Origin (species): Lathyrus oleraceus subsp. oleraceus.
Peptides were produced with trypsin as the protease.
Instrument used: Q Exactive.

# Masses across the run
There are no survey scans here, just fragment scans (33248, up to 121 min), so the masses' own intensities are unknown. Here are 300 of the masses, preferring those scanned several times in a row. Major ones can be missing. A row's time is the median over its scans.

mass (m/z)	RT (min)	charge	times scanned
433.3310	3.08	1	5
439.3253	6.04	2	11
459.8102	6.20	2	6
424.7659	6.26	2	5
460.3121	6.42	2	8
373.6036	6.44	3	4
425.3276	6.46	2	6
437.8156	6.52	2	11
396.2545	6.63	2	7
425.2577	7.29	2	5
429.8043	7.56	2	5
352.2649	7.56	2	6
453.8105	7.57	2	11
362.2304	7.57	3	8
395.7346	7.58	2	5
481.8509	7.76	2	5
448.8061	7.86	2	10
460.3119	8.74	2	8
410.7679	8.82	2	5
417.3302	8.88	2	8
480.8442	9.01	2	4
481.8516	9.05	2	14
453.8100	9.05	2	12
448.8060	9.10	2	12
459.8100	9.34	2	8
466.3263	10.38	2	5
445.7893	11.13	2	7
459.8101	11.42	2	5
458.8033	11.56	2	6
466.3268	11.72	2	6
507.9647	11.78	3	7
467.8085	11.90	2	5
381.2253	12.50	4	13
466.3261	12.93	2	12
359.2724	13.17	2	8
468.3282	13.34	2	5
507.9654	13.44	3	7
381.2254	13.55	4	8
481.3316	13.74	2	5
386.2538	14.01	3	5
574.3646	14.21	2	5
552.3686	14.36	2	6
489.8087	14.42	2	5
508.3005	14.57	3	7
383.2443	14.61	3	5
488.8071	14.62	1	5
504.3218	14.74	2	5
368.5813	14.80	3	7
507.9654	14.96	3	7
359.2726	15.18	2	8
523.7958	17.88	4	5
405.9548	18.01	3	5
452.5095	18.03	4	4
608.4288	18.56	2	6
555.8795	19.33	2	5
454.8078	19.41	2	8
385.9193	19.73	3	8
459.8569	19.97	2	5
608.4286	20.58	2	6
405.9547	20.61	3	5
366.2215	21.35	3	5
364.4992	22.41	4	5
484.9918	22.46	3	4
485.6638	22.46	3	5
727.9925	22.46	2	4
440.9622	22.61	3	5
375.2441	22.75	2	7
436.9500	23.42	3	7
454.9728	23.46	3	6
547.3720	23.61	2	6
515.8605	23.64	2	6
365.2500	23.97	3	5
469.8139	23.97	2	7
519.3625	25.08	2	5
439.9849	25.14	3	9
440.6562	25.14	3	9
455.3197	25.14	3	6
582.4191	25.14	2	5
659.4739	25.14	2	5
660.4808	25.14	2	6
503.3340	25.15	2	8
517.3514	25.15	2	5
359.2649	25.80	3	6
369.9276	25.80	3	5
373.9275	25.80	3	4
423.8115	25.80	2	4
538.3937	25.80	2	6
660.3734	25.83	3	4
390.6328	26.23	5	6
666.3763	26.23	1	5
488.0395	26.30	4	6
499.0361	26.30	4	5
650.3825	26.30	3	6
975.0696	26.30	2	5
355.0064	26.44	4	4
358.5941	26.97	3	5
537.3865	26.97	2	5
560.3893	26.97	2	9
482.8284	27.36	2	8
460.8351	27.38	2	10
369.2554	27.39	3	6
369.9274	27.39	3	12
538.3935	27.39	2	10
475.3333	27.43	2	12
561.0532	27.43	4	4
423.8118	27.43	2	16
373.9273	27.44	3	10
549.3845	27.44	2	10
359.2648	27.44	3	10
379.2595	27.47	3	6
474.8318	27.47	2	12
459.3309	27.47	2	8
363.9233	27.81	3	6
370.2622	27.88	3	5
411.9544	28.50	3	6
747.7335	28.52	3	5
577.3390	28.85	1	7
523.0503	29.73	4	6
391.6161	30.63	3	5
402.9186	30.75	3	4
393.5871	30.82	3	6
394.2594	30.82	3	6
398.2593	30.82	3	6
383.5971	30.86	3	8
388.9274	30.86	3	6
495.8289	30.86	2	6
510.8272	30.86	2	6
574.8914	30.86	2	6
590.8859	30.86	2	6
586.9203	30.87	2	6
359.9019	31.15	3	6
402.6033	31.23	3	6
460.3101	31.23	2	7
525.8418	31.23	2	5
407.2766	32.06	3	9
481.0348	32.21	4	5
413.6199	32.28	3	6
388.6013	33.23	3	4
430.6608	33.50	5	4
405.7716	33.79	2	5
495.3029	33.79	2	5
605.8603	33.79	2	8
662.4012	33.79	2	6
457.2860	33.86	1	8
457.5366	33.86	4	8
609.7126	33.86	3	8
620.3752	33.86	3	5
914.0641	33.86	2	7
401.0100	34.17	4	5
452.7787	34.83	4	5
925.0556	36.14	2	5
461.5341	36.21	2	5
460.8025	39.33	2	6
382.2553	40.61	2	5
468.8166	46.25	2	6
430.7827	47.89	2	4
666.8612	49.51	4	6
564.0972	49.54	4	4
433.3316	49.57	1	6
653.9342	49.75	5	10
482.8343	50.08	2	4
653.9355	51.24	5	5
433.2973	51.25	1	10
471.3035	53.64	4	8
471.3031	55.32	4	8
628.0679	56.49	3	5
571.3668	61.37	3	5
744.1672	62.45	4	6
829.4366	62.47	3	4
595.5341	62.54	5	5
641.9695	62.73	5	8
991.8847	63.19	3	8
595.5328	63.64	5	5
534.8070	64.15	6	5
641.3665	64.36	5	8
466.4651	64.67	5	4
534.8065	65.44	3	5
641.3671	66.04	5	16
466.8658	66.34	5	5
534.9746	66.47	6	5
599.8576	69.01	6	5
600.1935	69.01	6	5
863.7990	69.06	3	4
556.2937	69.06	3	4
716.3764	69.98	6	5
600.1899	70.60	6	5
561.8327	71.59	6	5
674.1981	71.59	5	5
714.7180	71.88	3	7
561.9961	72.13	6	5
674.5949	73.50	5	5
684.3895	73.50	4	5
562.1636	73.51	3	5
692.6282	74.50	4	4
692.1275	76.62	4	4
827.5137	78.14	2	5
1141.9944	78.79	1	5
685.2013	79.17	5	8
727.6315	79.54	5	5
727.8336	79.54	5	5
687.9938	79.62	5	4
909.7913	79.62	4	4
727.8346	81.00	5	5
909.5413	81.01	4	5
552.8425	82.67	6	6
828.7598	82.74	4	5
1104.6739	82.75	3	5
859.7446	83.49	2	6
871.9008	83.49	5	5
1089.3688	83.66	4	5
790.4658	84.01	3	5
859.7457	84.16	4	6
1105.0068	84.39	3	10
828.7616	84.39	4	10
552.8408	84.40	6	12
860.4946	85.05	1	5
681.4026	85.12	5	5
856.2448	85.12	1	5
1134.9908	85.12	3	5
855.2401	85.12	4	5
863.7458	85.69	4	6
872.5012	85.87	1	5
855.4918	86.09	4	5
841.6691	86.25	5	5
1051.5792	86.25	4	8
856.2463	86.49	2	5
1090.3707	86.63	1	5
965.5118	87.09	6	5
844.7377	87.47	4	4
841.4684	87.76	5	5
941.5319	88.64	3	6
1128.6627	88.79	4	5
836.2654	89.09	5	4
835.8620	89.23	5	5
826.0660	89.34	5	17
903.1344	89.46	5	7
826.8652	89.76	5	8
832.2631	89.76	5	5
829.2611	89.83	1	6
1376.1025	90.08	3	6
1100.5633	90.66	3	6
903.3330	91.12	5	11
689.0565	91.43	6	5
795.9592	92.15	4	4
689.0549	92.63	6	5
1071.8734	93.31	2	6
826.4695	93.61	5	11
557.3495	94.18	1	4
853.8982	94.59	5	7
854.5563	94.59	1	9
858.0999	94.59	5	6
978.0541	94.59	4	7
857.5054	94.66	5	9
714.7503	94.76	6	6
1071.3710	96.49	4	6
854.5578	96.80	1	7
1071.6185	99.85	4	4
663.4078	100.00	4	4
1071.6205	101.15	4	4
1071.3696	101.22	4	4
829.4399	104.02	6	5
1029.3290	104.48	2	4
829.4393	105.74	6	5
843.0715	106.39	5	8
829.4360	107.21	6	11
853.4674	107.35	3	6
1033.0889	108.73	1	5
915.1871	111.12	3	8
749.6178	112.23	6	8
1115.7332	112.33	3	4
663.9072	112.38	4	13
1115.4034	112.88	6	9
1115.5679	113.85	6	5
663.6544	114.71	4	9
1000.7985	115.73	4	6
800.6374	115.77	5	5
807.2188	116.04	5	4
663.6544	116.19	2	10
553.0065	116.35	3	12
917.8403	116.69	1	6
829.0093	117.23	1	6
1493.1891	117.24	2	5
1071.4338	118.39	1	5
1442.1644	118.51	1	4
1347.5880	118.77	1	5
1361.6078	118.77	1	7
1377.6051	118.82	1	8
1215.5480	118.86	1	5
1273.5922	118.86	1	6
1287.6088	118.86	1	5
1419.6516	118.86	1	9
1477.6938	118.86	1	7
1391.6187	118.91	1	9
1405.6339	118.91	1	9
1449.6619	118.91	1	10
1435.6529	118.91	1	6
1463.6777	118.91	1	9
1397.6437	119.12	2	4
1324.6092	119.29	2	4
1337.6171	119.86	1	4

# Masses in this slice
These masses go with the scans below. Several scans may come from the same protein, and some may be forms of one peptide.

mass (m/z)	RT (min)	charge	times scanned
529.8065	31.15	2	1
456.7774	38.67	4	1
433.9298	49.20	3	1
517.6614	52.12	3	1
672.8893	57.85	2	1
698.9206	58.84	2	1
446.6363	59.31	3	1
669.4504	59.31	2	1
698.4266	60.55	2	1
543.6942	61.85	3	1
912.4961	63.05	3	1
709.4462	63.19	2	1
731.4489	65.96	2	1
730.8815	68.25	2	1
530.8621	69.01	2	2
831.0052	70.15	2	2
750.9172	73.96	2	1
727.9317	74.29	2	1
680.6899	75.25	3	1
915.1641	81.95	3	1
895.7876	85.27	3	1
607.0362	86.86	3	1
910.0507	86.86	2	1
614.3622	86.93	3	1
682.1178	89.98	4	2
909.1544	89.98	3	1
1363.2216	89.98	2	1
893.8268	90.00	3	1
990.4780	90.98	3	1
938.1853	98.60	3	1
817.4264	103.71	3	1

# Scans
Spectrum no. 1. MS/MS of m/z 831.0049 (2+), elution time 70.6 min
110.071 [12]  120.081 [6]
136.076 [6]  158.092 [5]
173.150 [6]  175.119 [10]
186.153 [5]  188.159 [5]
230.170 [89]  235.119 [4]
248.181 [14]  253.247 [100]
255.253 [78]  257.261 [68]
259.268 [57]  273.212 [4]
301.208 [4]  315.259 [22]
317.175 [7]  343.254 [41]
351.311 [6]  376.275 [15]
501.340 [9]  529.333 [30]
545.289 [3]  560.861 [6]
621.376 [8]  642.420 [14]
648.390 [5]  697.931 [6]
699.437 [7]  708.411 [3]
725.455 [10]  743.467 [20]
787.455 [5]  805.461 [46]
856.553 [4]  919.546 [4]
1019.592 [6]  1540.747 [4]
Labelled peaks: 376.275: y1 +K[TMT6plex], 621.376: y4 +SGT, 708.411: y5 +S, 805.461: y6 +P, 1019.592: y8 +TL, 343.254: b1 +[TMT6plex]-L, 529.333: b2 +W, 642.420: b3 +L, 743.467: b4 +T, 856.553: b5 +L, 787.455: y6-H2O, 725.455: b4-H2O, 315.259: a1, 501.340: a2, 230.170: whole tag
Top hit: [TMT6plex]-LWLTLPSSGTK[TMT6plex], 50%; alternatively [TMT6plex]-IWLTLPSSGTK[TMT6plex], 50%
Leucine and isoleucine cannot be told apart here.
Source protein: GOLD domain-containing protein (KIW84_053892, A0A9D5AHE6)

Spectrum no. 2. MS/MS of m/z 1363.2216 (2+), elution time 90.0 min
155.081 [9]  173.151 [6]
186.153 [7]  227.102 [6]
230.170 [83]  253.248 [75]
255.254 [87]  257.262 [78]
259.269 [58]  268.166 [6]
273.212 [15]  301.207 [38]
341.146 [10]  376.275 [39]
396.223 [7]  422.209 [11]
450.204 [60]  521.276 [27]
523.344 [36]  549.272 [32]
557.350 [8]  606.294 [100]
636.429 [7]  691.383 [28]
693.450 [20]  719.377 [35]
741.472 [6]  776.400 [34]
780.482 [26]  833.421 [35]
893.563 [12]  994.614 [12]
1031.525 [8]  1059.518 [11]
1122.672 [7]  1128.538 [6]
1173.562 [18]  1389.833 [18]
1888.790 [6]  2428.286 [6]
Labelled peaks: 376.275: y1 +K[+229.1629], 523.344: y2 +F, 636.429: y3 +L, 693.450: y4 +G, 780.482: y5 +S, 893.563: y6 +L, 994.614: y7 +T, 1122.672: y8 +Q, 1389.833: y11 +PGI, 301.207: b1 +[+229.1629]-A, 450.204: b2 +C[+45.9877], 549.272: b3 +V, 606.294: b4 +G, 719.377: b5 +I, 776.400: b6 +G, 833.421: b7 +G, 1059.518: b9 +PE, 1173.562: b10 +N, 273.212: a1, 422.209: a2, 521.276: a3, 691.383: a5, 1031.525: a9, 155.081: internal GP, 227.102: internal PE, 268.166: internal PGI, 341.146: internal PEN, 396.223: internal PGIQ, 230.170: whole tag
Top hit: [+229.1629]-AC[+45.9877]VGIGGPENYPGIQTLSGLFK[+229.1629], 90%
Source protein: Kunitz-type trypsin inhibitor-like 2 protein (PIP20-2, O82711)

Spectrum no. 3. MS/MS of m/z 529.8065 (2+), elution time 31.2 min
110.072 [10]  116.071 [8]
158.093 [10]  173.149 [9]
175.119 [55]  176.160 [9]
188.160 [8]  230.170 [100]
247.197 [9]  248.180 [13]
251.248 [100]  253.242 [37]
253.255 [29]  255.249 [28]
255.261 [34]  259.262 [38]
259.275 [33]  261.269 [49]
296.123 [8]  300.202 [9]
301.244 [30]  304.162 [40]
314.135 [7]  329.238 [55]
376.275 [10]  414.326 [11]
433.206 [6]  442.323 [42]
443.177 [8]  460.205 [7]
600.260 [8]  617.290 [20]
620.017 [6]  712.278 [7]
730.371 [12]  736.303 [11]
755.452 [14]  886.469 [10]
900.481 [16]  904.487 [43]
Labelled peaks: 175.119: y1 +R, 304.162: y2 +E, 433.206: y3 +E, 617.290: y5 +PS, 730.371: y6 +I, 329.238: b1 +[TMT6plex]-V, 442.323: b2 +I, 755.452: b5 +PSE, 158.093: y1-NH3, 600.260: y5-NH3, 301.244: a1, 414.326: a2, 296.123: internal PSE-H2O, 314.135: internal PSE, 443.177: internal PSEE, 230.170: whole tag
Top hit: [TMT6plex]-VIPSEER, 95%
Source protein: Seed biotin-containing protein SBP65 (KIW84_057599, A0A9D4X1H4)

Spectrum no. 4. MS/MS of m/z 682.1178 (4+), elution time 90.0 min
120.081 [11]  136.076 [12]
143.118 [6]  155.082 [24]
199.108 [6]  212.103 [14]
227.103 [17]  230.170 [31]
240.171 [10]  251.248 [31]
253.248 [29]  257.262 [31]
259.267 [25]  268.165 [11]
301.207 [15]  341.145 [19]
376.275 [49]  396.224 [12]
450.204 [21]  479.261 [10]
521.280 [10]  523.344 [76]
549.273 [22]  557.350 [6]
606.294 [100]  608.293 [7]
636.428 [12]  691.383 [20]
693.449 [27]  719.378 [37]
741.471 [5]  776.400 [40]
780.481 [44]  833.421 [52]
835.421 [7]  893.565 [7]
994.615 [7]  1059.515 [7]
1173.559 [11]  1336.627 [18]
The same neutral mass as scan 2, at another charge and at about the same time. Recurring here: scan 2's b10, y1, y2, y3, y4, y5, y6 and y7.
Labelled peaks: 376.275: y1 +K[+229.1629], 523.344: y2 +F, 636.428: y3 +L, 693.449: y4 +G, 780.481: y5 +S, 893.565: y6 +L, 994.615: y7 +T, 301.207: b1 +[+229.1629]-A, 450.204: b2 +C[+45.9877], 549.273: b3 +V, 606.294: b4 +G, 719.378: b5 +I, 776.400: b6 +G, 833.421: b7 +G, 1059.515: b9 +PE, 1173.559: b10 +N, 1336.627: b11 +Y, 521.280: a3, 691.383: a5, 155.082: internal GP, 199.108: internal PE-CO, 212.103: internal GGP, 227.103: internal PE, 268.165: internal PGI, 341.145: internal PEN, 396.224: internal PGIQ, 120.081: F immonium, 136.076: Y immonium, 230.170: whole tag
Top hit: [+229.1629]-AC[+45.9877]VGIGGPENYPGIQTLSGLFK[+229.1629], 90%
Source protein: Kunitz-type trypsin inhibitor-like 2 protein (PIP20-2, O82711)

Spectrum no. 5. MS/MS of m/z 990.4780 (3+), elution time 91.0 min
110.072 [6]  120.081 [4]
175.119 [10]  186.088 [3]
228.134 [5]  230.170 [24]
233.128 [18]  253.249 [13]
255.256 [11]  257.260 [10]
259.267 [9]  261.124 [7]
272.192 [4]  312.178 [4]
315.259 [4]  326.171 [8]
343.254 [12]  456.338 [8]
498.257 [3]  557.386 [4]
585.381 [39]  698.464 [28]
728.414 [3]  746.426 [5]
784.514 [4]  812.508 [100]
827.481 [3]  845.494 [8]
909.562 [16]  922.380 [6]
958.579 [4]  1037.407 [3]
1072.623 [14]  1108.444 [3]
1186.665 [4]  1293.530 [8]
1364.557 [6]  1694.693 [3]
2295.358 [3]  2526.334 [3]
Labelled peaks: 175.119: y1 +R, 312.178: y2 +H, 498.257: y3 +W, 922.380: y6 +C[+45.9877]QF, 1037.407: y7 +D, 1108.444: y8 +A, 1293.530: y11 +GGA, 1364.557: y12 +A, 343.254: b1 +[+229.1629]-I, 456.338: b2 +I, 585.381: b3 +E, 698.464: b4 +I, 812.508: b5 +N, 909.562: b6 +P, 1072.623: b7 +Y, 315.259: a1, 557.386: a3, 784.514: a5, 186.088: internal AGG, 228.134: internal IN, 233.128: internal PY-CO, 261.124: internal PY, 110.072: H immonium, 120.081: F immonium, 230.170: whole tag
Top hit: [+229.1629]-IIEINPYMLGTMAGGAADC[+45.9877]QFWHR, 90%
Source protein: Proteasome subunit beta (KIW84_054048, A0A9D5AE16)

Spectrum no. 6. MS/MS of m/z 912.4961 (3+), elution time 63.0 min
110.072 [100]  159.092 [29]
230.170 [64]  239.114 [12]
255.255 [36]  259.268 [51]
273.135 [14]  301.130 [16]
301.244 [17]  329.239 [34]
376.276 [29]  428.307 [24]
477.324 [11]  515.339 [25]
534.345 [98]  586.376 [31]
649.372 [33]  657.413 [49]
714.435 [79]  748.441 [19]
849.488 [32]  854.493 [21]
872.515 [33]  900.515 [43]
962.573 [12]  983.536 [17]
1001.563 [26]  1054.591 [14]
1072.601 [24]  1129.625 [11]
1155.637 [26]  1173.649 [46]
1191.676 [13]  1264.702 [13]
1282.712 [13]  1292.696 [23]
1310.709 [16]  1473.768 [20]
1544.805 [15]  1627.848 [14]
Labelled peaks: 376.276: y1 +K[TMT6plex], 477.324: y2 +T, 534.345: y3 +G, 649.372: y4 +D, 748.441: y5 +V, 849.488: y6 +T, 962.573: y7 +L, 1191.676: y9 +TQ, 329.239: b1 +[TMT6plex]-V, 428.307: b2 +V, 515.339: b3 +S, 586.376: b4 +A, 657.413: b5 +A, 714.435: b6 +G, 900.515: b7 +W, 1001.563: b8 +T, 1072.601: b9 +A, 1173.649: b10 +T, 1310.709: b11 +H, 1473.768: b12 +Y, 1544.805: b13 +A, 1054.591: b9-H2O, 1155.637: b10-H2O, 1292.696: b11-H2O, 1627.848: b14-H2O, 301.244: a1, 872.515: a7, 1282.712: a11, 239.114: internal TH, 273.135: internal HY-CO, 301.130: internal HY, 110.072: H immonium, 159.092: W immonium, 230.170: whole tag
Top hit: [TMT6plex]-VVSAAGWTATHYATQLTVDGTK[TMT6plex], 99%
Source protein: Seed biotin-containing protein SBP65 (KIW84_057599, A0A9D4X1H4)

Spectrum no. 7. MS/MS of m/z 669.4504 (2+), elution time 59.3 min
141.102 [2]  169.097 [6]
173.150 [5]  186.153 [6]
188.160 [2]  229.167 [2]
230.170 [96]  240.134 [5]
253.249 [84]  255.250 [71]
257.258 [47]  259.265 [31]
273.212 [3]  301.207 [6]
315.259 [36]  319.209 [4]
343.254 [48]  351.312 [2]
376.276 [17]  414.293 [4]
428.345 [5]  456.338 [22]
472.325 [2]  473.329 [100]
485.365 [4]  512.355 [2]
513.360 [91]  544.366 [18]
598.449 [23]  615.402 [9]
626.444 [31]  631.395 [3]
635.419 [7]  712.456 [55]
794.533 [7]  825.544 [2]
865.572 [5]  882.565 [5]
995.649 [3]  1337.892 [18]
Labelled peaks: 376.276: y1 +K[TMT6plex], 473.329: y2 +P, 544.366: y3 +A, 615.402: y4 +A, 712.456: y5 +P, 825.544: y6 +I, 882.565: y7 +G, 995.649: y8 +I, 343.254: b1 +[TMT6plex]-I, 456.338: b2 +I, 513.360: b3 +G, 626.444: b4 +I, 794.533: b6 +PA, 865.572: b7 +A, 315.259: a1, 428.345: a2, 485.365: a3, 598.449: a4, 1337.892: precursor, 141.102: internal PA-CO, 169.097: internal PA, 240.134: internal PAA, 230.170: whole tag
Top hit: [TMT6plex]-IIGIPAAPK[TMT6plex], 99%
Source protein: Uncharacterized protein (KIW84_021645, A0A9D4Y8S3)

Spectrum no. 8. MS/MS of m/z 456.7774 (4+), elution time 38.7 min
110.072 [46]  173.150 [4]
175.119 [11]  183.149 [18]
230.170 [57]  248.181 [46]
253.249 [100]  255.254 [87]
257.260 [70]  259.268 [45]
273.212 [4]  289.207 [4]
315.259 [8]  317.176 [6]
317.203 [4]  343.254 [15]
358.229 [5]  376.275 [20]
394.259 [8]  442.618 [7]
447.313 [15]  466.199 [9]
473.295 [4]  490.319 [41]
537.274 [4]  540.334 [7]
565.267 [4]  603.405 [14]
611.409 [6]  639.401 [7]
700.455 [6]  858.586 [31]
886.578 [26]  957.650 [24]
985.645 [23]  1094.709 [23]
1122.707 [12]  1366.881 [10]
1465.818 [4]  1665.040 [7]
Labelled peaks: nothing assigned
Top hit: unknown

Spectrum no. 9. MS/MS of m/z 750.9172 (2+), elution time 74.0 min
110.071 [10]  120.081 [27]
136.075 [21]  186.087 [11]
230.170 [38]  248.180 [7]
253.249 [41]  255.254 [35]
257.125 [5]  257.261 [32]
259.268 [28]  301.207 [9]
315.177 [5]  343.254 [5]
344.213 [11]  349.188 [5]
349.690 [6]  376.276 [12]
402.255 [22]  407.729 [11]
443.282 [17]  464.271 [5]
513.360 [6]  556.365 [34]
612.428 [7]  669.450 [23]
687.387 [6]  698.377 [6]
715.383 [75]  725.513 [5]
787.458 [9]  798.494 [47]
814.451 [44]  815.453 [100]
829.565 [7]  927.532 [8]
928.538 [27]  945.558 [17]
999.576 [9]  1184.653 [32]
Labelled peaks: nothing assigned
Top hit: unidentified

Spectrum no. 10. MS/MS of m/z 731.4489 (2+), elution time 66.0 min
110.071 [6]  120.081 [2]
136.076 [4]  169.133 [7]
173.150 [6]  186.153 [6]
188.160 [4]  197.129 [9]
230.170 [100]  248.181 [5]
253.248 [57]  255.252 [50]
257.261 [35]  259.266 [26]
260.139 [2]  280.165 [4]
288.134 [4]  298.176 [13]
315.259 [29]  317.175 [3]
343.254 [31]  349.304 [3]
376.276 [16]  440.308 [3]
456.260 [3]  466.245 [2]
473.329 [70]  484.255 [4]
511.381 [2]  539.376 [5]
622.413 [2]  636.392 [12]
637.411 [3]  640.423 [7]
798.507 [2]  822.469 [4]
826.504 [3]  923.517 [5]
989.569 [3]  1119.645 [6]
Labelled peaks: 376.276: y1 +K[TMT6plex], 473.329: y2 +P, 636.392: y3 +Y, 822.469: y4 +W, 923.517: y5 +T, 1119.645: y7 +PV, 343.254: b1 +[TMT6plex]-L, 440.308: b2 +P, 539.376: b3 +V, 640.423: b4 +T, 826.504: b5 +W, 989.569: b6 +Y, 622.413: b4-H2O, 315.259: a1, 511.381: a3, 798.507: a5, 280.165: internal PVT-H2O, 298.176: internal PVT, 484.255: internal PVTW, 136.076: Y immonium, 230.170: whole tag
Top hit: [TMT6plex]-LPVTWYPK[TMT6plex], 99%
Source protein: Beta-D-xylosidase 7 (KIW84_022300, A0A9D5B6G5)

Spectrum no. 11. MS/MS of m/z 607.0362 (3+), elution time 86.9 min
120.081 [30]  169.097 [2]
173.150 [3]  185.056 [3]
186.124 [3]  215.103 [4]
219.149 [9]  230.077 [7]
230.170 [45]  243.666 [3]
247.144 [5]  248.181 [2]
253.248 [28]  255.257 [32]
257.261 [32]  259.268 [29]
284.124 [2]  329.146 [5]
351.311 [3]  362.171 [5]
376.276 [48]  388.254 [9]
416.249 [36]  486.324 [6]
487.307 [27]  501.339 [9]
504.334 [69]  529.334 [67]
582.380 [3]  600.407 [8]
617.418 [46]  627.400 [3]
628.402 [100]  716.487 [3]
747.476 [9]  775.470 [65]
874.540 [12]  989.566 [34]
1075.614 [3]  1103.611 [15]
Labelled peaks: 376.276: y1 +K[TMT6plex], 504.334: y2 +Q, 617.418: y3 +I, 716.487: y4 +V, 416.249: b1 +[TMT6plex]-W, 529.334: b2 +L, 628.402: b3 +V, 775.470: b4 +F, 874.540: b5 +V, 989.566: b6 +D, 1103.611: b7 +N, 486.324: y2-H2O, 487.307: y2-NH3, 388.254: a1, 501.339: a2, 600.407: a3, 747.476: a4, 1075.614: a7, 215.103: internal VD, 219.149: internal VF-CO, 230.077: internal DN, 247.144: internal VF, 329.146: internal VDN, 362.171: internal FVD, 120.081: F immonium, 230.170: whole tag
Top hit: [TMT6plex]-WLVFVDNVIQK[TMT6plex], 99%
Source protein: Kunitz-type trypsin inhibitor-like 2 protein (PIP20-2, O82711) (or a close relative)

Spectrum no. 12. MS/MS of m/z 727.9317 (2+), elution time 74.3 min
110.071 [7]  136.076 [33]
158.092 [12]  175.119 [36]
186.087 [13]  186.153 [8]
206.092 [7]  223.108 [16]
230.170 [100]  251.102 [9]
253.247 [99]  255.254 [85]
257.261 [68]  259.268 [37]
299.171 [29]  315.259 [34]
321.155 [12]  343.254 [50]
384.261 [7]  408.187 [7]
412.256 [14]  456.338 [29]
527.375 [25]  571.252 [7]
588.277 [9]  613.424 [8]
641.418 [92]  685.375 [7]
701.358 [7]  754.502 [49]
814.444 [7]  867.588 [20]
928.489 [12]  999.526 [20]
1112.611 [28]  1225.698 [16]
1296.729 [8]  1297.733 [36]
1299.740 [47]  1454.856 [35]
Labelled peaks: 175.119: y1 +R, 588.277: y4 +YSY, 701.358: y5 +L, 814.444: y6 +I, 928.489: y7 +N, 999.526: y8 +A, 1112.611: y9 +L, 343.254: b1 +[TMT6plex]-L, 456.338: b2 +L, 527.375: b3 +A, 641.418: b4 +N, 754.502: b5 +I, 867.588: b6 +L, 158.092: y1-NH3, 321.155: y2-NH3, 408.187: y3-NH3, 571.252: y4-NH3, 315.259: a1, 613.424: a4, 1454.856: precursor, 186.087: internal AN, 223.108: internal YS-CO, 251.102: internal YS, 299.171: internal LAN, 412.256: internal LANI, 136.076: Y immonium, 230.170: whole tag
Top hit: [TMT6plex]-LLANILYSYR, 99%
Source protein: Proteasome subunit beta (KIW84_054048, A0A9D5AE16)

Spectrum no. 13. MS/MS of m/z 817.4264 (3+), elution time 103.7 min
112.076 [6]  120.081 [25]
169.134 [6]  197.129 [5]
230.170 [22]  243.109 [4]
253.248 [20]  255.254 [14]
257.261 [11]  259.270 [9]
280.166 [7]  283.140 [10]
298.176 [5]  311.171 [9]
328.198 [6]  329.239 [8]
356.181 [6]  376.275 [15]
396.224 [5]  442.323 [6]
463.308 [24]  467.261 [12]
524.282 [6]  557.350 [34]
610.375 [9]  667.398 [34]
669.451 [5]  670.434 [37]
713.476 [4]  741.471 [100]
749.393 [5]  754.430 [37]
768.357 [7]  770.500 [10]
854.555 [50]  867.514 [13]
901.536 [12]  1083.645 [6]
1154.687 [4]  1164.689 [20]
Labelled peaks: 376.275: y1 +K[+229.1629], 768.357: y4 +C[+45.9877]EN, 442.323: b2 +[+229.1629]-IV, 669.451: b4 +LN, 770.500: b5 +T, 901.536: b6 +M, 1083.645: b8-H2O, 1154.687: b9-H2O, 120.081: F immonium, 230.170: whole tag
Top hit: [+229.1629]-IVLNTMVTAFAEYC[+45.9877]ENK[+229.1629], 90%
Source protein: phenylalanine--tRNA ligase (KIW84_041513, A0A9D4X9V9)

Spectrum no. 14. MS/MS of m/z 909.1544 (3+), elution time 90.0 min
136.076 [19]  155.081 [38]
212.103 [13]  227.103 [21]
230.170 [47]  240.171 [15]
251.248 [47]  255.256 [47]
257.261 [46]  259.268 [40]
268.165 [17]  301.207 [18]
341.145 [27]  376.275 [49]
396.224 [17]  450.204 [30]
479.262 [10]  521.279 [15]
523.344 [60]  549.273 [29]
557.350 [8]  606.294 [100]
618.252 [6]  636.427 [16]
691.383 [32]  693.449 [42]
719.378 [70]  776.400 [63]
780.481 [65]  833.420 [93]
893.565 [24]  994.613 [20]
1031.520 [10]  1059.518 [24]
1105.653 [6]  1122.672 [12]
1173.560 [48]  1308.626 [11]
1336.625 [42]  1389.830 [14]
The same neutral mass as scan 4, at another charge and at about the same time. The peaks in common include scan 4's b11, y1, y2, y3, y4, y5, y6 and y7.
Labelled peaks: 376.275: y1 +K[+229.1629], 523.344: y2 +F, 636.427: y3 +L, 693.449: y4 +G, 780.481: y5 +S, 893.565: y6 +L, 994.613: y7 +T, 1122.672: y8 +Q, 1389.830: y11 +PGI, 301.207: b1 +[+229.1629]-A, 450.204: b2 +C[+45.9877], 549.273: b3 +V, 606.294: b4 +G, 719.378: b5 +I, 776.400: b6 +G, 833.420: b7 +G, 1059.518: b9 +PE, 1173.560: b10 +N, 1336.625: b11 +Y, 1105.653: y8-NH3, 521.279: a3, 691.383: a5, 1031.520: a9, 1308.626: a11, 155.081: internal GP, 212.103: internal GGP, 227.103: internal PE, 268.165: internal PGI, 341.145: internal PEN, 396.224: internal PGIQ, 136.076: Y immonium, 230.170: whole tag
Top hit: [+229.1629]-AC[+45.9877]VGIGGPENYPGIQTLSGLFK[+229.1629], 90%
Source protein: Kunitz-type trypsin inhibitor-like 2 protein (PIP20-2, O82711)

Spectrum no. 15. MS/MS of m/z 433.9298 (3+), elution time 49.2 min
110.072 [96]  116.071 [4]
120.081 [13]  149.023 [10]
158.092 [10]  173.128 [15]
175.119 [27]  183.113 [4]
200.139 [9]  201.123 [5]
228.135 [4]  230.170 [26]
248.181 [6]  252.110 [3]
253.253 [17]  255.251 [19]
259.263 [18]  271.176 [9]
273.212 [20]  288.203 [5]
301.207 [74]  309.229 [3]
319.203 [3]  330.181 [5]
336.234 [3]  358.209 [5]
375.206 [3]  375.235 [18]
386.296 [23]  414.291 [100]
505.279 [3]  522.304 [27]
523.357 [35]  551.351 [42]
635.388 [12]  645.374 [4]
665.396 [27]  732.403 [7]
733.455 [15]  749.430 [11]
Labelled peaks: 175.119: y1 +R, 288.203: y2 +I, 375.235: y3 +S, 522.304: y4 +F, 635.388: y5 +L, 749.430: y6 +N, 301.207: b1 +[TMT6plex]-A, 414.291: b2 +L, 551.351: b3 +H, 665.396: b4 +N, 158.092: y1-NH3, 271.176: y2-NH3, 358.209: y3-NH3, 505.279: y4-NH3, 732.403: y6-NH3, 273.212: a1, 386.296: a2, 523.357: a3, 173.128: internal SI-CO, 183.113: internal SI-H2O, 200.139: internal NL-CO, 201.123: internal SI, 228.135: internal NL, 252.110: internal HN, 375.206: internal NLF, 110.072: H immonium, 120.081: F immonium, 230.170: whole tag
Top hit: [TMT6plex]-ALHNLFSIR, 99%
Source protein: Beta-D-xylosidase 7 (KIW84_022300, A0A9D5B6G5)

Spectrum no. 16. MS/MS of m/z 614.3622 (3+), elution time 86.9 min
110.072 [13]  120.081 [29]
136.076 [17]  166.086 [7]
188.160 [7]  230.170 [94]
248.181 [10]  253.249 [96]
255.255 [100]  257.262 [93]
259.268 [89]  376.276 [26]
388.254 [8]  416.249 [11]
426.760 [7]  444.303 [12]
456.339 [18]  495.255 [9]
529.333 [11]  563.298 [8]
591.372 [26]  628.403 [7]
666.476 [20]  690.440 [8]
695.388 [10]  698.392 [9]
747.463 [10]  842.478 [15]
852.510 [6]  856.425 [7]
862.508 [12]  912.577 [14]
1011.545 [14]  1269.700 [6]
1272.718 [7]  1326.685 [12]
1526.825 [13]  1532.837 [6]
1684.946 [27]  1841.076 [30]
Labelled peaks: 376.276: y1 +K[TMT6plex], 416.249: b1 +[TMT6plex]-W, 529.333: b2 +L, 628.403: b3 +V, 1011.545: b6 +FVD[Cation:Na], 388.254: a1, 1841.076: precursor, 120.081: F immonium, 230.170: whole tag
Top hit: [TMT6plex]-WLVFVDNVIQK[TMT6plex] with a sodium ion in place of a proton (+21.982 Da); the site is not settled, 40%
Source protein: Kunitz-type trypsin inhibitor-like 2 protein (PIP20-2, O82711) (or a close relative), if the peptide is right

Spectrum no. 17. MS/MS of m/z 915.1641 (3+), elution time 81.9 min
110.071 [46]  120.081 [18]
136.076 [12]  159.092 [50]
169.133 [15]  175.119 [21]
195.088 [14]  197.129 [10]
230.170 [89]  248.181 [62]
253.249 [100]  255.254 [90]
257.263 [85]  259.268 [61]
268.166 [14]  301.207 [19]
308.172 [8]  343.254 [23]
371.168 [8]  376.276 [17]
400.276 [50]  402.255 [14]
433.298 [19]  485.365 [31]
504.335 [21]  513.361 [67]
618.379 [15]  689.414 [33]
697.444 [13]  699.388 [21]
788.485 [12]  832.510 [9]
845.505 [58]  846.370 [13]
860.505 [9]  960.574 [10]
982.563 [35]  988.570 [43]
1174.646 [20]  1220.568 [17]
Labelled peaks: 376.276: y1 +K[TMT6plex], 433.298: y2 +G, 504.335: y3 +A, 618.379: y4 +N, 689.414: y5 +A, 788.485: y6 +V, 845.505: y7 +G, 982.563: y8 +H, 343.254: b1 +[TMT6plex]-L, 400.276: b2 +G, 513.361: b3 +I, 697.444: b5 +PS, 860.505: b6 +Y, 988.570: b7 +Q, 1174.646: b8 +W, 485.365: a3, 832.510: a6, 960.574: a7, 195.088: internal HG, 268.166: internal GIP, 308.172: internal LHG, 110.071: H immonium, 136.076: Y immonium, 159.092: W immonium, 230.170: whole tag
Top hit: [TMT6plex]-LGIPSYQWWSEALHGVANAGK[TMT6plex] picked at isotope +1, 99%
Source protein: Beta-D-xylosidase 7 (KIW84_022300, A0A9D5B6G5)

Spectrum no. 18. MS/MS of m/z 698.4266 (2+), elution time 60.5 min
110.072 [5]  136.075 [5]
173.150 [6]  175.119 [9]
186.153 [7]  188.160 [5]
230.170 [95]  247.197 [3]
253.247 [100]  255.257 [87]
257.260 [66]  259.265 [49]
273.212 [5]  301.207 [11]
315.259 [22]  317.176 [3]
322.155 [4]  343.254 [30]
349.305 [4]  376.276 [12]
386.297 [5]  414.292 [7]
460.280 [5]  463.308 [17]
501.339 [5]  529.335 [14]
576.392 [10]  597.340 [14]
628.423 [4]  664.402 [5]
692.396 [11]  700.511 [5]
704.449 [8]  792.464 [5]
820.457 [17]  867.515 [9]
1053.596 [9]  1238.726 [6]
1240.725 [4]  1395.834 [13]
Labelled peaks: 376.276: y1 +K[TMT6plex], 463.308: y2 +S, 576.392: y3 +I, 704.449: y4 +Q, 867.515: y5 +Y, 1053.596: y6 +W, 343.254: b1 +[TMT6plex]-L, 529.335: b2 +W, 692.396: b3 +Y, 820.457: b4 +Q, 315.259: a1, 501.339: a2, 664.402: a3, 792.464: a4, 1395.834: precursor, 136.075: Y immonium, 230.170: whole tag
Top hit: [TMT6plex]-LWYQISK[TMT6plex], 99%
Source protein: Beta-D-xylosidase 7 (KIW84_022300, A0A9D5B6G5)

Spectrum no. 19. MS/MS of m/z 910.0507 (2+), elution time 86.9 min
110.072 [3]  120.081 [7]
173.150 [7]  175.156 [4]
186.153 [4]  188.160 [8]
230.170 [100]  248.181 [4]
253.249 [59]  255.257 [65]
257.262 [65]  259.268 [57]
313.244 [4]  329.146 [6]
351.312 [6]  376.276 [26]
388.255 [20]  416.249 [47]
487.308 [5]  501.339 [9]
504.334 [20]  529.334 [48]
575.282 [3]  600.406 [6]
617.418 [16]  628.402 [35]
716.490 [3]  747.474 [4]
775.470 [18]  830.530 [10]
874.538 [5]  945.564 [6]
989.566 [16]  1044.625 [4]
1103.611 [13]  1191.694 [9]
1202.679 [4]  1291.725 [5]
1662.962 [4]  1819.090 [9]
The same neutral mass as scan 11, at another charge and at about the same time. Recurring here: scan 11's b4, b5, b6, b7, y1, y2, y3 and y4.
Labelled peaks: 376.276: y1 +K[TMT6plex], 504.334: y2 +Q, 617.418: y3 +I, 716.490: y4 +V, 830.530: y5 +N, 945.564: y6 +D, 1044.625: y7 +V, 1191.694: y8 +F, 416.249: b1 +[TMT6plex]-W, 529.334: b2 +L, 628.402: b3 +V, 775.470: b4 +F, 874.538: b5 +V, 989.566: b6 +D, 1103.611: b7 +N, 1202.679: b8 +V, 487.308: y2-NH3, 388.255: a1, 501.339: a2, 600.406: a3, 747.474: a4, 1819.090: precursor, 329.146: internal VDN, 120.081: F immonium, 230.170: whole tag
Top hit: [TMT6plex]-WLVFVDNVIQK[TMT6plex], 99%
Source protein: Kunitz-type trypsin inhibitor-like 2 protein (PIP20-2, O82711) (or a close relative)

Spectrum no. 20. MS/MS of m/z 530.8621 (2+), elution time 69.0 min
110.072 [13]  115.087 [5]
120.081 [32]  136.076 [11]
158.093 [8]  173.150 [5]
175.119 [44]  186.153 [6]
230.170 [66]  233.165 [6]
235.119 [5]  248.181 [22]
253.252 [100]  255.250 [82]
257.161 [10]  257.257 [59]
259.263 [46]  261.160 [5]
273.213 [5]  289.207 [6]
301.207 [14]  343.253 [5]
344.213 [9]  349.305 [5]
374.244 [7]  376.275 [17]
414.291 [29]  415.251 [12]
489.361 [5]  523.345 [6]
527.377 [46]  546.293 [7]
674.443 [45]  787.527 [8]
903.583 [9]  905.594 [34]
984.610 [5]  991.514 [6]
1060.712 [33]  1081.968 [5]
Labelled peaks: 175.119: y1 +R, 301.207: b1 +[TMT6plex]-A, 414.291: b2 +L, 527.377: b3 +L, 674.443: b4 +F, 787.527: b5 +L, 158.093: y1-NH3, 257.161: y2-NH3, 273.213: a1, 1060.712: precursor, 374.244: internal LLF, 120.081: F immonium, 230.170: whole tag
Top hit: [TMT6plex]-ALLFLVR, 90%
Source protein: RING-type E3 ubiquitin transferase (KIW84_011780, A0A9D5BG01)

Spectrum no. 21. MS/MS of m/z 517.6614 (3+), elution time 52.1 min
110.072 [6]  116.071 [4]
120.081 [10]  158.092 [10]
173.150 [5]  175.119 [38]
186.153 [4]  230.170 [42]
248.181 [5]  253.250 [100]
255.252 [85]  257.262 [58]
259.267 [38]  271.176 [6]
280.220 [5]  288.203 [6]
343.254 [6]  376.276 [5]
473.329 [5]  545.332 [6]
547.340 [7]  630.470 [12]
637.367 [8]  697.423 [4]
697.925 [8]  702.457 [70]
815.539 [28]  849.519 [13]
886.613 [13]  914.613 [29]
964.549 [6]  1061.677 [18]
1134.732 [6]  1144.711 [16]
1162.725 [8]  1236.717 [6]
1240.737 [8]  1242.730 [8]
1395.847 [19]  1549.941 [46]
Labelled peaks: 175.119: y1 +R, 288.203: y2 +I, 637.367: y5 +FTT, 849.519: y7 +LV, 964.549: y8 +D, 702.457: b2 +[TMT6plex]-K[TMT6plex]D, 815.539: b3 +L, 914.613: b4 +V, 1061.677: b5 +F, 1162.725: b6 +T, 158.092: y1-NH3, 271.176: y2-NH3, 1144.711: b6-H2O, 886.613: a4, 1134.732: a6, 120.081: F immonium, 230.170: whole tag
Top hit: [TMT6plex]-K[TMT6plex]DLVFTTIR, 99%
Source protein: Uncharacterized protein (KIW84_021645, A0A9D4Y8S3)

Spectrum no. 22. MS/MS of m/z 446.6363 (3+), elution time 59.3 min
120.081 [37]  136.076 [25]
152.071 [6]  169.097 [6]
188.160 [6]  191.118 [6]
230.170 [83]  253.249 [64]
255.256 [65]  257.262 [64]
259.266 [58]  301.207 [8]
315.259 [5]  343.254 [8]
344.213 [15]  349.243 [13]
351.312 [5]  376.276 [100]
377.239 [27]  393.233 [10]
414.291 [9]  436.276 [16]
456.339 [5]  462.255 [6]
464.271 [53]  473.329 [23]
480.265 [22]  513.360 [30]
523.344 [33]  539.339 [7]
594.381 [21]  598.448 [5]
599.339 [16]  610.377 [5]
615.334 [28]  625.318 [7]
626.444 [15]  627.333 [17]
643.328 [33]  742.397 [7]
Same neutral mass as scan 7, at another charge and at about the same time. Shared peaks include that scan's b1, b2, b3, b4, y1 and y2.
Labelled peaks: 376.276: y1 +K[TMT6plex], 473.329: y2 +P, 343.254: b1 +[TMT6plex]-I, 456.339: b2 +I, 513.360: b3 +G, 626.444: b4 +I, 315.259: a1, 598.448: a4, 230.170: whole tag
Top hit: [TMT6plex]-IIGIPAAPK[TMT6plex], 99%
Source protein: Uncharacterized protein (KIW84_021645, A0A9D4Y8S3)

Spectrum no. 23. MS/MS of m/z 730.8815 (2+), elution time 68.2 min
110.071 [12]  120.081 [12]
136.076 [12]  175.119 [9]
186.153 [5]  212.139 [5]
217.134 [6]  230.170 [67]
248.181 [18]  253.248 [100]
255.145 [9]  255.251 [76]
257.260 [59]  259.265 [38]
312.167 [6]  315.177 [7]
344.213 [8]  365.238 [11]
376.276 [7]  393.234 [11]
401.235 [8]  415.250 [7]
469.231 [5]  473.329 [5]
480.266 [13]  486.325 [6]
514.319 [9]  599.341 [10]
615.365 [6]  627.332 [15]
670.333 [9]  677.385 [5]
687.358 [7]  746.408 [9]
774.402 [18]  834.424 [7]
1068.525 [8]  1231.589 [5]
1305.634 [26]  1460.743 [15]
Labelled peaks: 175.119: y1 +R, 687.358: y7, 834.424: y8 +F, 1068.525: y10 +SF, 393.234: b1 +[TMT6plex]-Y, 480.266: b2 +S, 627.332: b3 +F, 774.402: b4 +F, 255.145: y2-NH3, 312.167: y3-NH3, 670.333: y7-NH3, 365.238: a1, 599.341: a3, 746.408: a4, 1460.743: precursor, 120.081: F immonium, 136.076: Y immonium, 230.170: whole tag
Top hit: [TMT6plex]-YSFFPFGGGPR, 99%
Source protein: Cytochrome P450 (KIW84_010073, A0A9D4YMG7)

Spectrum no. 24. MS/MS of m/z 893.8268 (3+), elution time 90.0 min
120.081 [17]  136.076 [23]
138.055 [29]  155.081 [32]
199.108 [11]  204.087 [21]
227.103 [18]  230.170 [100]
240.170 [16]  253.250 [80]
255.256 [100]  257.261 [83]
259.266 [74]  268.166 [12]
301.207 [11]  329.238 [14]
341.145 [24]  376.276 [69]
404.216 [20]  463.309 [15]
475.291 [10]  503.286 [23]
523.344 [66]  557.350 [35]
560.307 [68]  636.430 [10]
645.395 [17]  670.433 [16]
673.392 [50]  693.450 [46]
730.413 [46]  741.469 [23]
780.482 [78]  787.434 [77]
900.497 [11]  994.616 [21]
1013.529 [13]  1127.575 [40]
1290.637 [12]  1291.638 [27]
Compared with scan 2, the neutral mass is about 45.97 Da lighter. The peaks in common include scan 2's b1, y1, y2, y3, y4, y5 and y7. Shifted by that mass: scan 2's b5 to 673.392, b7 to 787.434, b9 to 1013.529, b10 to 1127.575.
Labelled peaks: 376.276: y1 +K[+229.1629], 523.344: y2 +F, 636.430: y3 +L, 693.450: y4 +G, 780.482: y5 +S, 994.616: y7 +TL, 301.207: b1 +[+229.1629]-A, 404.216: b2 +C, 503.286: b3 +V, 560.307: b4 +G, 673.392: b5 +I, 730.413: b6 +G, 787.434: b7 +G, 1013.529: b9 +PE, 1127.575: b10 +N, 1290.637: b11 +Y, 475.291: a3, 645.395: a5, 155.081: internal GP, 199.108: internal PE-CO, 227.103: internal PE, 268.166: internal PGI, 341.145: internal PEN, 120.081: F immonium, 136.076: Y immonium, 230.170: whole tag
Top hit: [+229.1629]-ACVGIGGPENYPGIQTLSGLFK[+229.1629], 90%
Source protein: Kunitz-type trypsin inhibitor-like 2 protein (PIP20-2, O82711)

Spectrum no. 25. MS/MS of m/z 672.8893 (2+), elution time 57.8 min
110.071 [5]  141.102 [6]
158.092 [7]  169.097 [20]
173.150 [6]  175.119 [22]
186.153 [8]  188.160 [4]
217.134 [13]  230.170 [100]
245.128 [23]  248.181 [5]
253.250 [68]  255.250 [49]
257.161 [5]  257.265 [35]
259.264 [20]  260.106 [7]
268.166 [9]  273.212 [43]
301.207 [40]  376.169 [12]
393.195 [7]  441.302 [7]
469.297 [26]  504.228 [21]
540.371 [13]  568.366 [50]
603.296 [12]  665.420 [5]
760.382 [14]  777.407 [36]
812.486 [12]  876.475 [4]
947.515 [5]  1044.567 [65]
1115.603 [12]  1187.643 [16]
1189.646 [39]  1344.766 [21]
Labelled peaks: 175.119: y1 +R, 777.407: y6, 876.475: y7 +V, 947.515: y8 +A, 1044.567: y9 +P, 301.207: b1 +[TMT6plex]-A, 469.297: b3 +PA, 568.366: b4 +V, 665.420: b5 +P, 812.486: b6 +F, 158.092: y1-NH3, 257.161: y2-NH3, 760.382: y6-NH3, 273.212: a1, 441.302: a3, 540.371: a4, 1344.766: precursor, 268.166: internal PAV, 376.169: internal PFM, 504.228: internal PFMQ, 603.296: internal PFMQV, 230.170: whole tag
Top hit: [TMT6plex]-APAVPFMQVR, 99%
Source protein: Uncharacterized protein (KIW84_021645, A0A9D4Y8S3)

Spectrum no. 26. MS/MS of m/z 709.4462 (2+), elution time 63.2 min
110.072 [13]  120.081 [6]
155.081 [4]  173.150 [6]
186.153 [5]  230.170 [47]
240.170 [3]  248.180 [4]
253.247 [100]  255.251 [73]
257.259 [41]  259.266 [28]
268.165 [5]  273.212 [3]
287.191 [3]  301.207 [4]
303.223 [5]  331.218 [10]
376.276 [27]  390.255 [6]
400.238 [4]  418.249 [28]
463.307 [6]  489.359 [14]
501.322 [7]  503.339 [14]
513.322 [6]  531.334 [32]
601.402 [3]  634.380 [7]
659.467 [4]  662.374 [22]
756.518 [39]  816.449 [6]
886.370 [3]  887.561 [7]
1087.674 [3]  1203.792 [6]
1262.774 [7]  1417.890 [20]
Labelled peaks: 376.276: y1 +K[TMT6plex], 489.359: y2 +L, 659.467: y4 +GI, 756.518: y5 +P, 887.561: y6 +M, 1087.674: y8 +SL, 331.218: b1 +[TMT6plex]-T, 418.249: b2 +S, 531.334: b3 +L, 662.374: b4 +M, 816.449: b6 +PG, 400.238: b2-H2O, 513.322: b3-H2O, 303.223: a1, 390.255: a2, 503.339: a3, 634.380: a4, 1417.890: precursor, 268.165: internal PGI, 230.170: whole tag
Top hit: [TMT6plex]-TSLMPGILK[TMT6plex], 99%
Source protein: phenylalanine--tRNA ligase (KIW84_041513, A0A9D4X9V9)

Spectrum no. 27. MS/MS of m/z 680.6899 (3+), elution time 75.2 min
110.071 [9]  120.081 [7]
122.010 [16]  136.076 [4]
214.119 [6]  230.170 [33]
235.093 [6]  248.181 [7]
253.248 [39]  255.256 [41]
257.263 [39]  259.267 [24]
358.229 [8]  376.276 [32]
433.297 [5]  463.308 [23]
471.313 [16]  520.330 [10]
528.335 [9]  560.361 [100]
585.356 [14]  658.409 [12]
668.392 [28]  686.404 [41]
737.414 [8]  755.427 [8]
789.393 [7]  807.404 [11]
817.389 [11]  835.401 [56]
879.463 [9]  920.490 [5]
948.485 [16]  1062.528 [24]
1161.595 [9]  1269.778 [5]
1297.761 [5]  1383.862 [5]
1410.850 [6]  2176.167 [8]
Labelled peaks: 376.276: y1 +K[+229.1629], 463.308: y2 +S, 560.361: y3 +P, 879.463: y6 +GC[+45.9877]I, 358.229: b2 +[+229.1629]-GA, 471.313: b3 +L, 528.335: b4 +G, 585.356: b5 +G, 686.404: b6 +T, 835.401: b7 +C[+45.9877], 948.485: b8 +L, 1062.528: b9 +N, 1161.595: b10 +V, 668.392: b6-H2O, 817.389: b7-H2O, 658.409: a6, 807.404: a7, 920.490: a8, 214.119: internal NV, 230.170: whole tag
Top hit: [+229.1629]-GALGGTC[+45.9877]LNVGC[+45.9877]IPSK[+229.1629], 90%
Source protein: Dihydrolipoyl dehydrogenase, mitochondrial (LPD, P31023)

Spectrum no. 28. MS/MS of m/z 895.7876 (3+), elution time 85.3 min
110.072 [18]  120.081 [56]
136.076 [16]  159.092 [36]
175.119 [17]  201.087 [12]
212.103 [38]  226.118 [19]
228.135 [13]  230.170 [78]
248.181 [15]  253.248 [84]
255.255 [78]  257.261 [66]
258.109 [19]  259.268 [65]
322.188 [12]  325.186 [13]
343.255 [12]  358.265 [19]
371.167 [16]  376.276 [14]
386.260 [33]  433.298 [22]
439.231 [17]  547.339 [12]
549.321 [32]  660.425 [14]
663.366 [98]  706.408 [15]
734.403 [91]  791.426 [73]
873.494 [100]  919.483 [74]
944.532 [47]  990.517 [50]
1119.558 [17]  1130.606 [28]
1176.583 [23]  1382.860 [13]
Labelled peaks: 175.119: y1 +R, 322.188: y2 +F, 873.494: y7, 944.532: y8 +A, 1130.606: y9 +W, 386.260: b2 +[TMT6plex]-GV, 549.321: b3 +Y, 663.366: b4 +N, 734.403: b5 +A, 791.426: b6 +G, 919.483: b7 +Q, 990.517: b8 +A, 1119.558: b9 +E, 1176.583: b10 +G, 358.265: a2, 706.408: a5, 201.087: internal AE, 212.103: internal PN, 228.135: internal NI, 258.109: internal AEG, 325.186: internal PNI, 371.167: internal NAGQ, 439.231: internal PNIN, 120.081: F immonium, 136.076: Y immonium, 159.092: W immonium, 230.170: whole tag
Top hit: [TMT6plex]-GVYNAGQAEGMTFWAPNINIFR, 99%
Source protein: Beta-D-xylosidase 7 (KIW84_022300, A0A9D5B6G5)

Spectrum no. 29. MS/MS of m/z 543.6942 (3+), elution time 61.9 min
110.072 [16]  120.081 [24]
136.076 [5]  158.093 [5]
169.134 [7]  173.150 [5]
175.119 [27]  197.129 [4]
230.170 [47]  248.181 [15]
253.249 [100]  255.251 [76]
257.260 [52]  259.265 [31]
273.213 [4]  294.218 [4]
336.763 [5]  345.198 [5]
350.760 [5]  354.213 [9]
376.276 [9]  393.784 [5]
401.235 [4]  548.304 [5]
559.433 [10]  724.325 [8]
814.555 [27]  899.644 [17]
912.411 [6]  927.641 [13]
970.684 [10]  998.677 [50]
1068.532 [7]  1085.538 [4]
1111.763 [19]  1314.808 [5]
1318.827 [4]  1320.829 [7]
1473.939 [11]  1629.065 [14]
Labelled peaks: 175.119: y1 +R, 294.218: b1^2 +[TMT6plex]-K[TMT6plex], 350.760: b2^2 +L, 814.555: b3 +N, 927.641: b4 +I, 998.677: b5 +A, 1111.763: b6 +L, 158.093: y1-NH3, 354.213: y3-NH3, 559.433: a1, 899.644: a4, 970.684: a5, 1629.065: precursor, 120.081: F immonium, 230.170: whole tag
Top hit: [TMT6plex]-K[TMT6plex]LNIALFPVR, 99%
Source protein: N-acetyltransferase domain-containing protein (KIW84_020038, A0A9D4Y4B2)

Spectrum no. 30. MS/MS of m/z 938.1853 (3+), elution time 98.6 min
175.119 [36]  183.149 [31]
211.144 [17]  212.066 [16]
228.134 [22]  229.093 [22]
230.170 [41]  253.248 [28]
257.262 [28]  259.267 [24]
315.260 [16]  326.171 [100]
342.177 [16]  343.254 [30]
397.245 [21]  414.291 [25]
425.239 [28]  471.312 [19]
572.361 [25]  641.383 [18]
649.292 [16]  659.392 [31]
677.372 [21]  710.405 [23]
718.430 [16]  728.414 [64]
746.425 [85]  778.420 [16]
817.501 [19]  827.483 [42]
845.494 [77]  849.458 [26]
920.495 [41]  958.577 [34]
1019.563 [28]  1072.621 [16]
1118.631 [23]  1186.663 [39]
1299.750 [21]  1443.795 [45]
Labelled peaks: nothing assigned
Top hit: unassigned

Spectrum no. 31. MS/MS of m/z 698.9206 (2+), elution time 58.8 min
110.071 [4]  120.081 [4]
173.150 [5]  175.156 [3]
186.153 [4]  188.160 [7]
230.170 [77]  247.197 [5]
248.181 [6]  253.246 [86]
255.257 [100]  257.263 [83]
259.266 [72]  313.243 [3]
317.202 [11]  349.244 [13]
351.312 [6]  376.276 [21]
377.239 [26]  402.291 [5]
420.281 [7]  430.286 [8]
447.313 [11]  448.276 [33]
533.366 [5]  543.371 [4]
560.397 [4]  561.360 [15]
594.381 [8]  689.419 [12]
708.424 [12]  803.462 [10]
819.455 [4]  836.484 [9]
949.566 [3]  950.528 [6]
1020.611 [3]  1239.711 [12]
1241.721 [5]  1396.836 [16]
Labelled peaks: 376.276: y1 +K[TMT6plex], 447.313: y2 +A, 594.381: y3 +F, 708.424: y4 +N, 836.484: y5 +Q, 949.566: y6 +I, 1020.611: y7 +A, 377.239: b1 +[TMT6plex]-F, 448.276: b2 +A, 561.360: b3 +I, 689.419: b4 +Q, 803.462: b5 +N, 950.528: b6 +F, 430.286: y2-NH3, 819.455: y5-NH3, 349.244: a1, 420.281: a2, 533.366: a3, 1396.836: precursor, 120.081: F immonium, 230.170: whole tag
Top hit: [TMT6plex]-FAIQNFAK[TMT6plex], 99%
Source protein: GrpE protein homolog (KIW84_054875, A0A9D5AJ24)

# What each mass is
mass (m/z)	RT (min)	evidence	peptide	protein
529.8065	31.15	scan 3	[TMT6plex]-VIPSEER	Seed biotin-containing protein SBP65 (A0A9D4X1H4)
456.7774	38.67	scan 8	unlabelled	-
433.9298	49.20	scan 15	[TMT6plex]-ALHNLFSIR	Beta-D-xylosidase 7 (A0A9D5B6G5)
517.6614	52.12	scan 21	[TMT6plex]-K[TMT6plex]DLVFTTIR	Uncharacterized protein (A0A9D4Y8S3)
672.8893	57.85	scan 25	[TMT6plex]-APAVPFMQVR	Uncharacterized protein (A0A9D4Y8S3)
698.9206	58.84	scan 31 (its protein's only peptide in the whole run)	[TMT6plex]-FAIQNFAK[TMT6plex]	GrpE protein homolog (A0A9D5AJ24) (rests on one peptide)
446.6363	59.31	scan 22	[TMT6plex]-IIGIPAAPK[TMT6plex]	Uncharacterized protein (A0A9D4Y8S3)
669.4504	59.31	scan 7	[TMT6plex]-IIGIPAAPK[TMT6plex]	Uncharacterized protein (A0A9D4Y8S3)
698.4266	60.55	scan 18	[TMT6plex]-LWYQISK[TMT6plex]	Beta-D-xylosidase 7 (A0A9D5B6G5)
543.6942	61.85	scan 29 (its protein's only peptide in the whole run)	[TMT6plex]-K[TMT6plex]LNIALFPVR	N-acetyltransferase domain-containing protein (A0A9D4Y4B2) (rests on one peptide)
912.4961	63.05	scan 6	[TMT6plex]-VVSAAGWTATHYATQLTVDGTK[TMT6plex]	Seed biotin-containing protein SBP65 (A0A9D4X1H4)
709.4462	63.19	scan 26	[TMT6plex]-TSLMPGILK[TMT6plex]	phenylalanine--tRNA ligase (A0A9D4X9V9)
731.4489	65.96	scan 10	[TMT6plex]-LPVTWYPK[TMT6plex]	Beta-D-xylosidase 7 (A0A9D5B6G5)
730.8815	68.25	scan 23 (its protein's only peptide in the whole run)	[TMT6plex]-YSFFPFGGGPR	Cytochrome P450 (A0A9D4YMG7) (rests on one peptide)
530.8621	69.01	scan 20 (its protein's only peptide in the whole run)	[TMT6plex]-ALLFLVR	RING-type E3 ubiquitin transferase (A0A9D5BG01) (rests on one peptide)
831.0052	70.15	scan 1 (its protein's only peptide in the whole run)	[TMT6plex]-LWLTLPSSGTK[TMT6plex] (I or L uncertain)	GOLD domain-containing protein (A0A9D5AHE6) (rests on one peptide)
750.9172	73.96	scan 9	unlabelled	-
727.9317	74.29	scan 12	[TMT6plex]-LLANILYSYR	Proteasome subunit beta (A0A9D5AE16)
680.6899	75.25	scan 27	[+229.1629]-GALGGTC[+45.9877]LNVGC[+45.9877]IPSK[+229.1629]	LPD
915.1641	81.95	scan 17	[TMT6plex]-LGIPSYQWWSEALHGVANAGK[TMT6plex] picked at isotope +1	Beta-D-xylosidase 7 (A0A9D5B6G5)
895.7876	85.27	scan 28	[TMT6plex]-GVYNAGQAEGMTFWAPNINIFR	Beta-D-xylosidase 7 (A0A9D5B6G5)
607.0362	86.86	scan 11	[TMT6plex]-WLVFVDNVIQK[TMT6plex]	PIP20-2 (or a close relative)
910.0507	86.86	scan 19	[TMT6plex]-WLVFVDNVIQK[TMT6plex]	PIP20-2 (or a close relative)
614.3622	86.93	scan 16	[TMT6plex]-WLVFVDNVIQK[TMT6plex], carrying a sodium ion in place of a proton (+21.982 Da) at an undetermined site (only a guess)	PIP20-2 (or a close relative), if the peptide is right
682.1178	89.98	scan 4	[+229.1629]-AC[+45.9877]VGIGGPENYPGIQTLSGLFK[+229.1629]	PIP20-2
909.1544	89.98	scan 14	[+229.1629]-AC[+45.9877]VGIGGPENYPGIQTLSGLFK[+229.1629]	PIP20-2
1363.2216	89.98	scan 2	[+229.1629]-AC[+45.9877]VGIGGPENYPGIQTLSGLFK[+229.1629]	PIP20-2
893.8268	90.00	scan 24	[+229.1629]-ACVGIGGPENYPGIQTLSGLFK[+229.1629]	PIP20-2
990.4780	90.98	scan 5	[+229.1629]-IIEINPYMLGTMAGGAADC[+45.9877]QFWHR	Proteasome subunit beta (A0A9D5AE16)
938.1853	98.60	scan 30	unlabelled	-
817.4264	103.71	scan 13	[+229.1629]-IVLNTMVTAFAEYC[+45.9877]ENK[+229.1629]	phenylalanine--tRNA ligase (A0A9D4X9V9)

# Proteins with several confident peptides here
- Scans 2, 4, 11, 14, 19 and 24: 2 peptides of Kunitz-type trypsin inhibitor-like 2 protein (PIP20-2, O82711). These scans cover residues 121-153 of its 217 residues. 1 of the peptides could also come from a close relative. Scan 16 may belong here too.
- Scans 3 and 6: 2 peptides of Seed biotin-containing protein SBP65 (KIW84_057599, A0A9D4X1H4). These scans cover residues 389-410 and 510-516 of its 584 residues.
- Scans 5 and 12: 2 peptides of Proteasome subunit beta (KIW84_054048, A0A9D5AE16). These scans cover residues 89-112 and 137-146 of its 272 residues.
- Scans 7, 21, 22 and 25: 3 peptides of Uncharacterized protein (KIW84_021645, A0A9D4Y8S3). These scans cover residues 165-173, 203-211 and 241-250 of its 281 residues.
- Scans 10, 15, 17, 18 and 28: 5 peptides of Beta-D-xylosidase 7 (KIW84_022300, A0A9D5B6G5). These scans cover residues 87-107, 137-143, 151-172, 364-372 and 593-600 of its 785 residues.
- Scans 13 and 26: 2 peptides of phenylalanine--tRNA ligase (KIW84_041513, A0A9D4X9V9). These scans cover residues 267-283 and 464-472 of its 647 residues.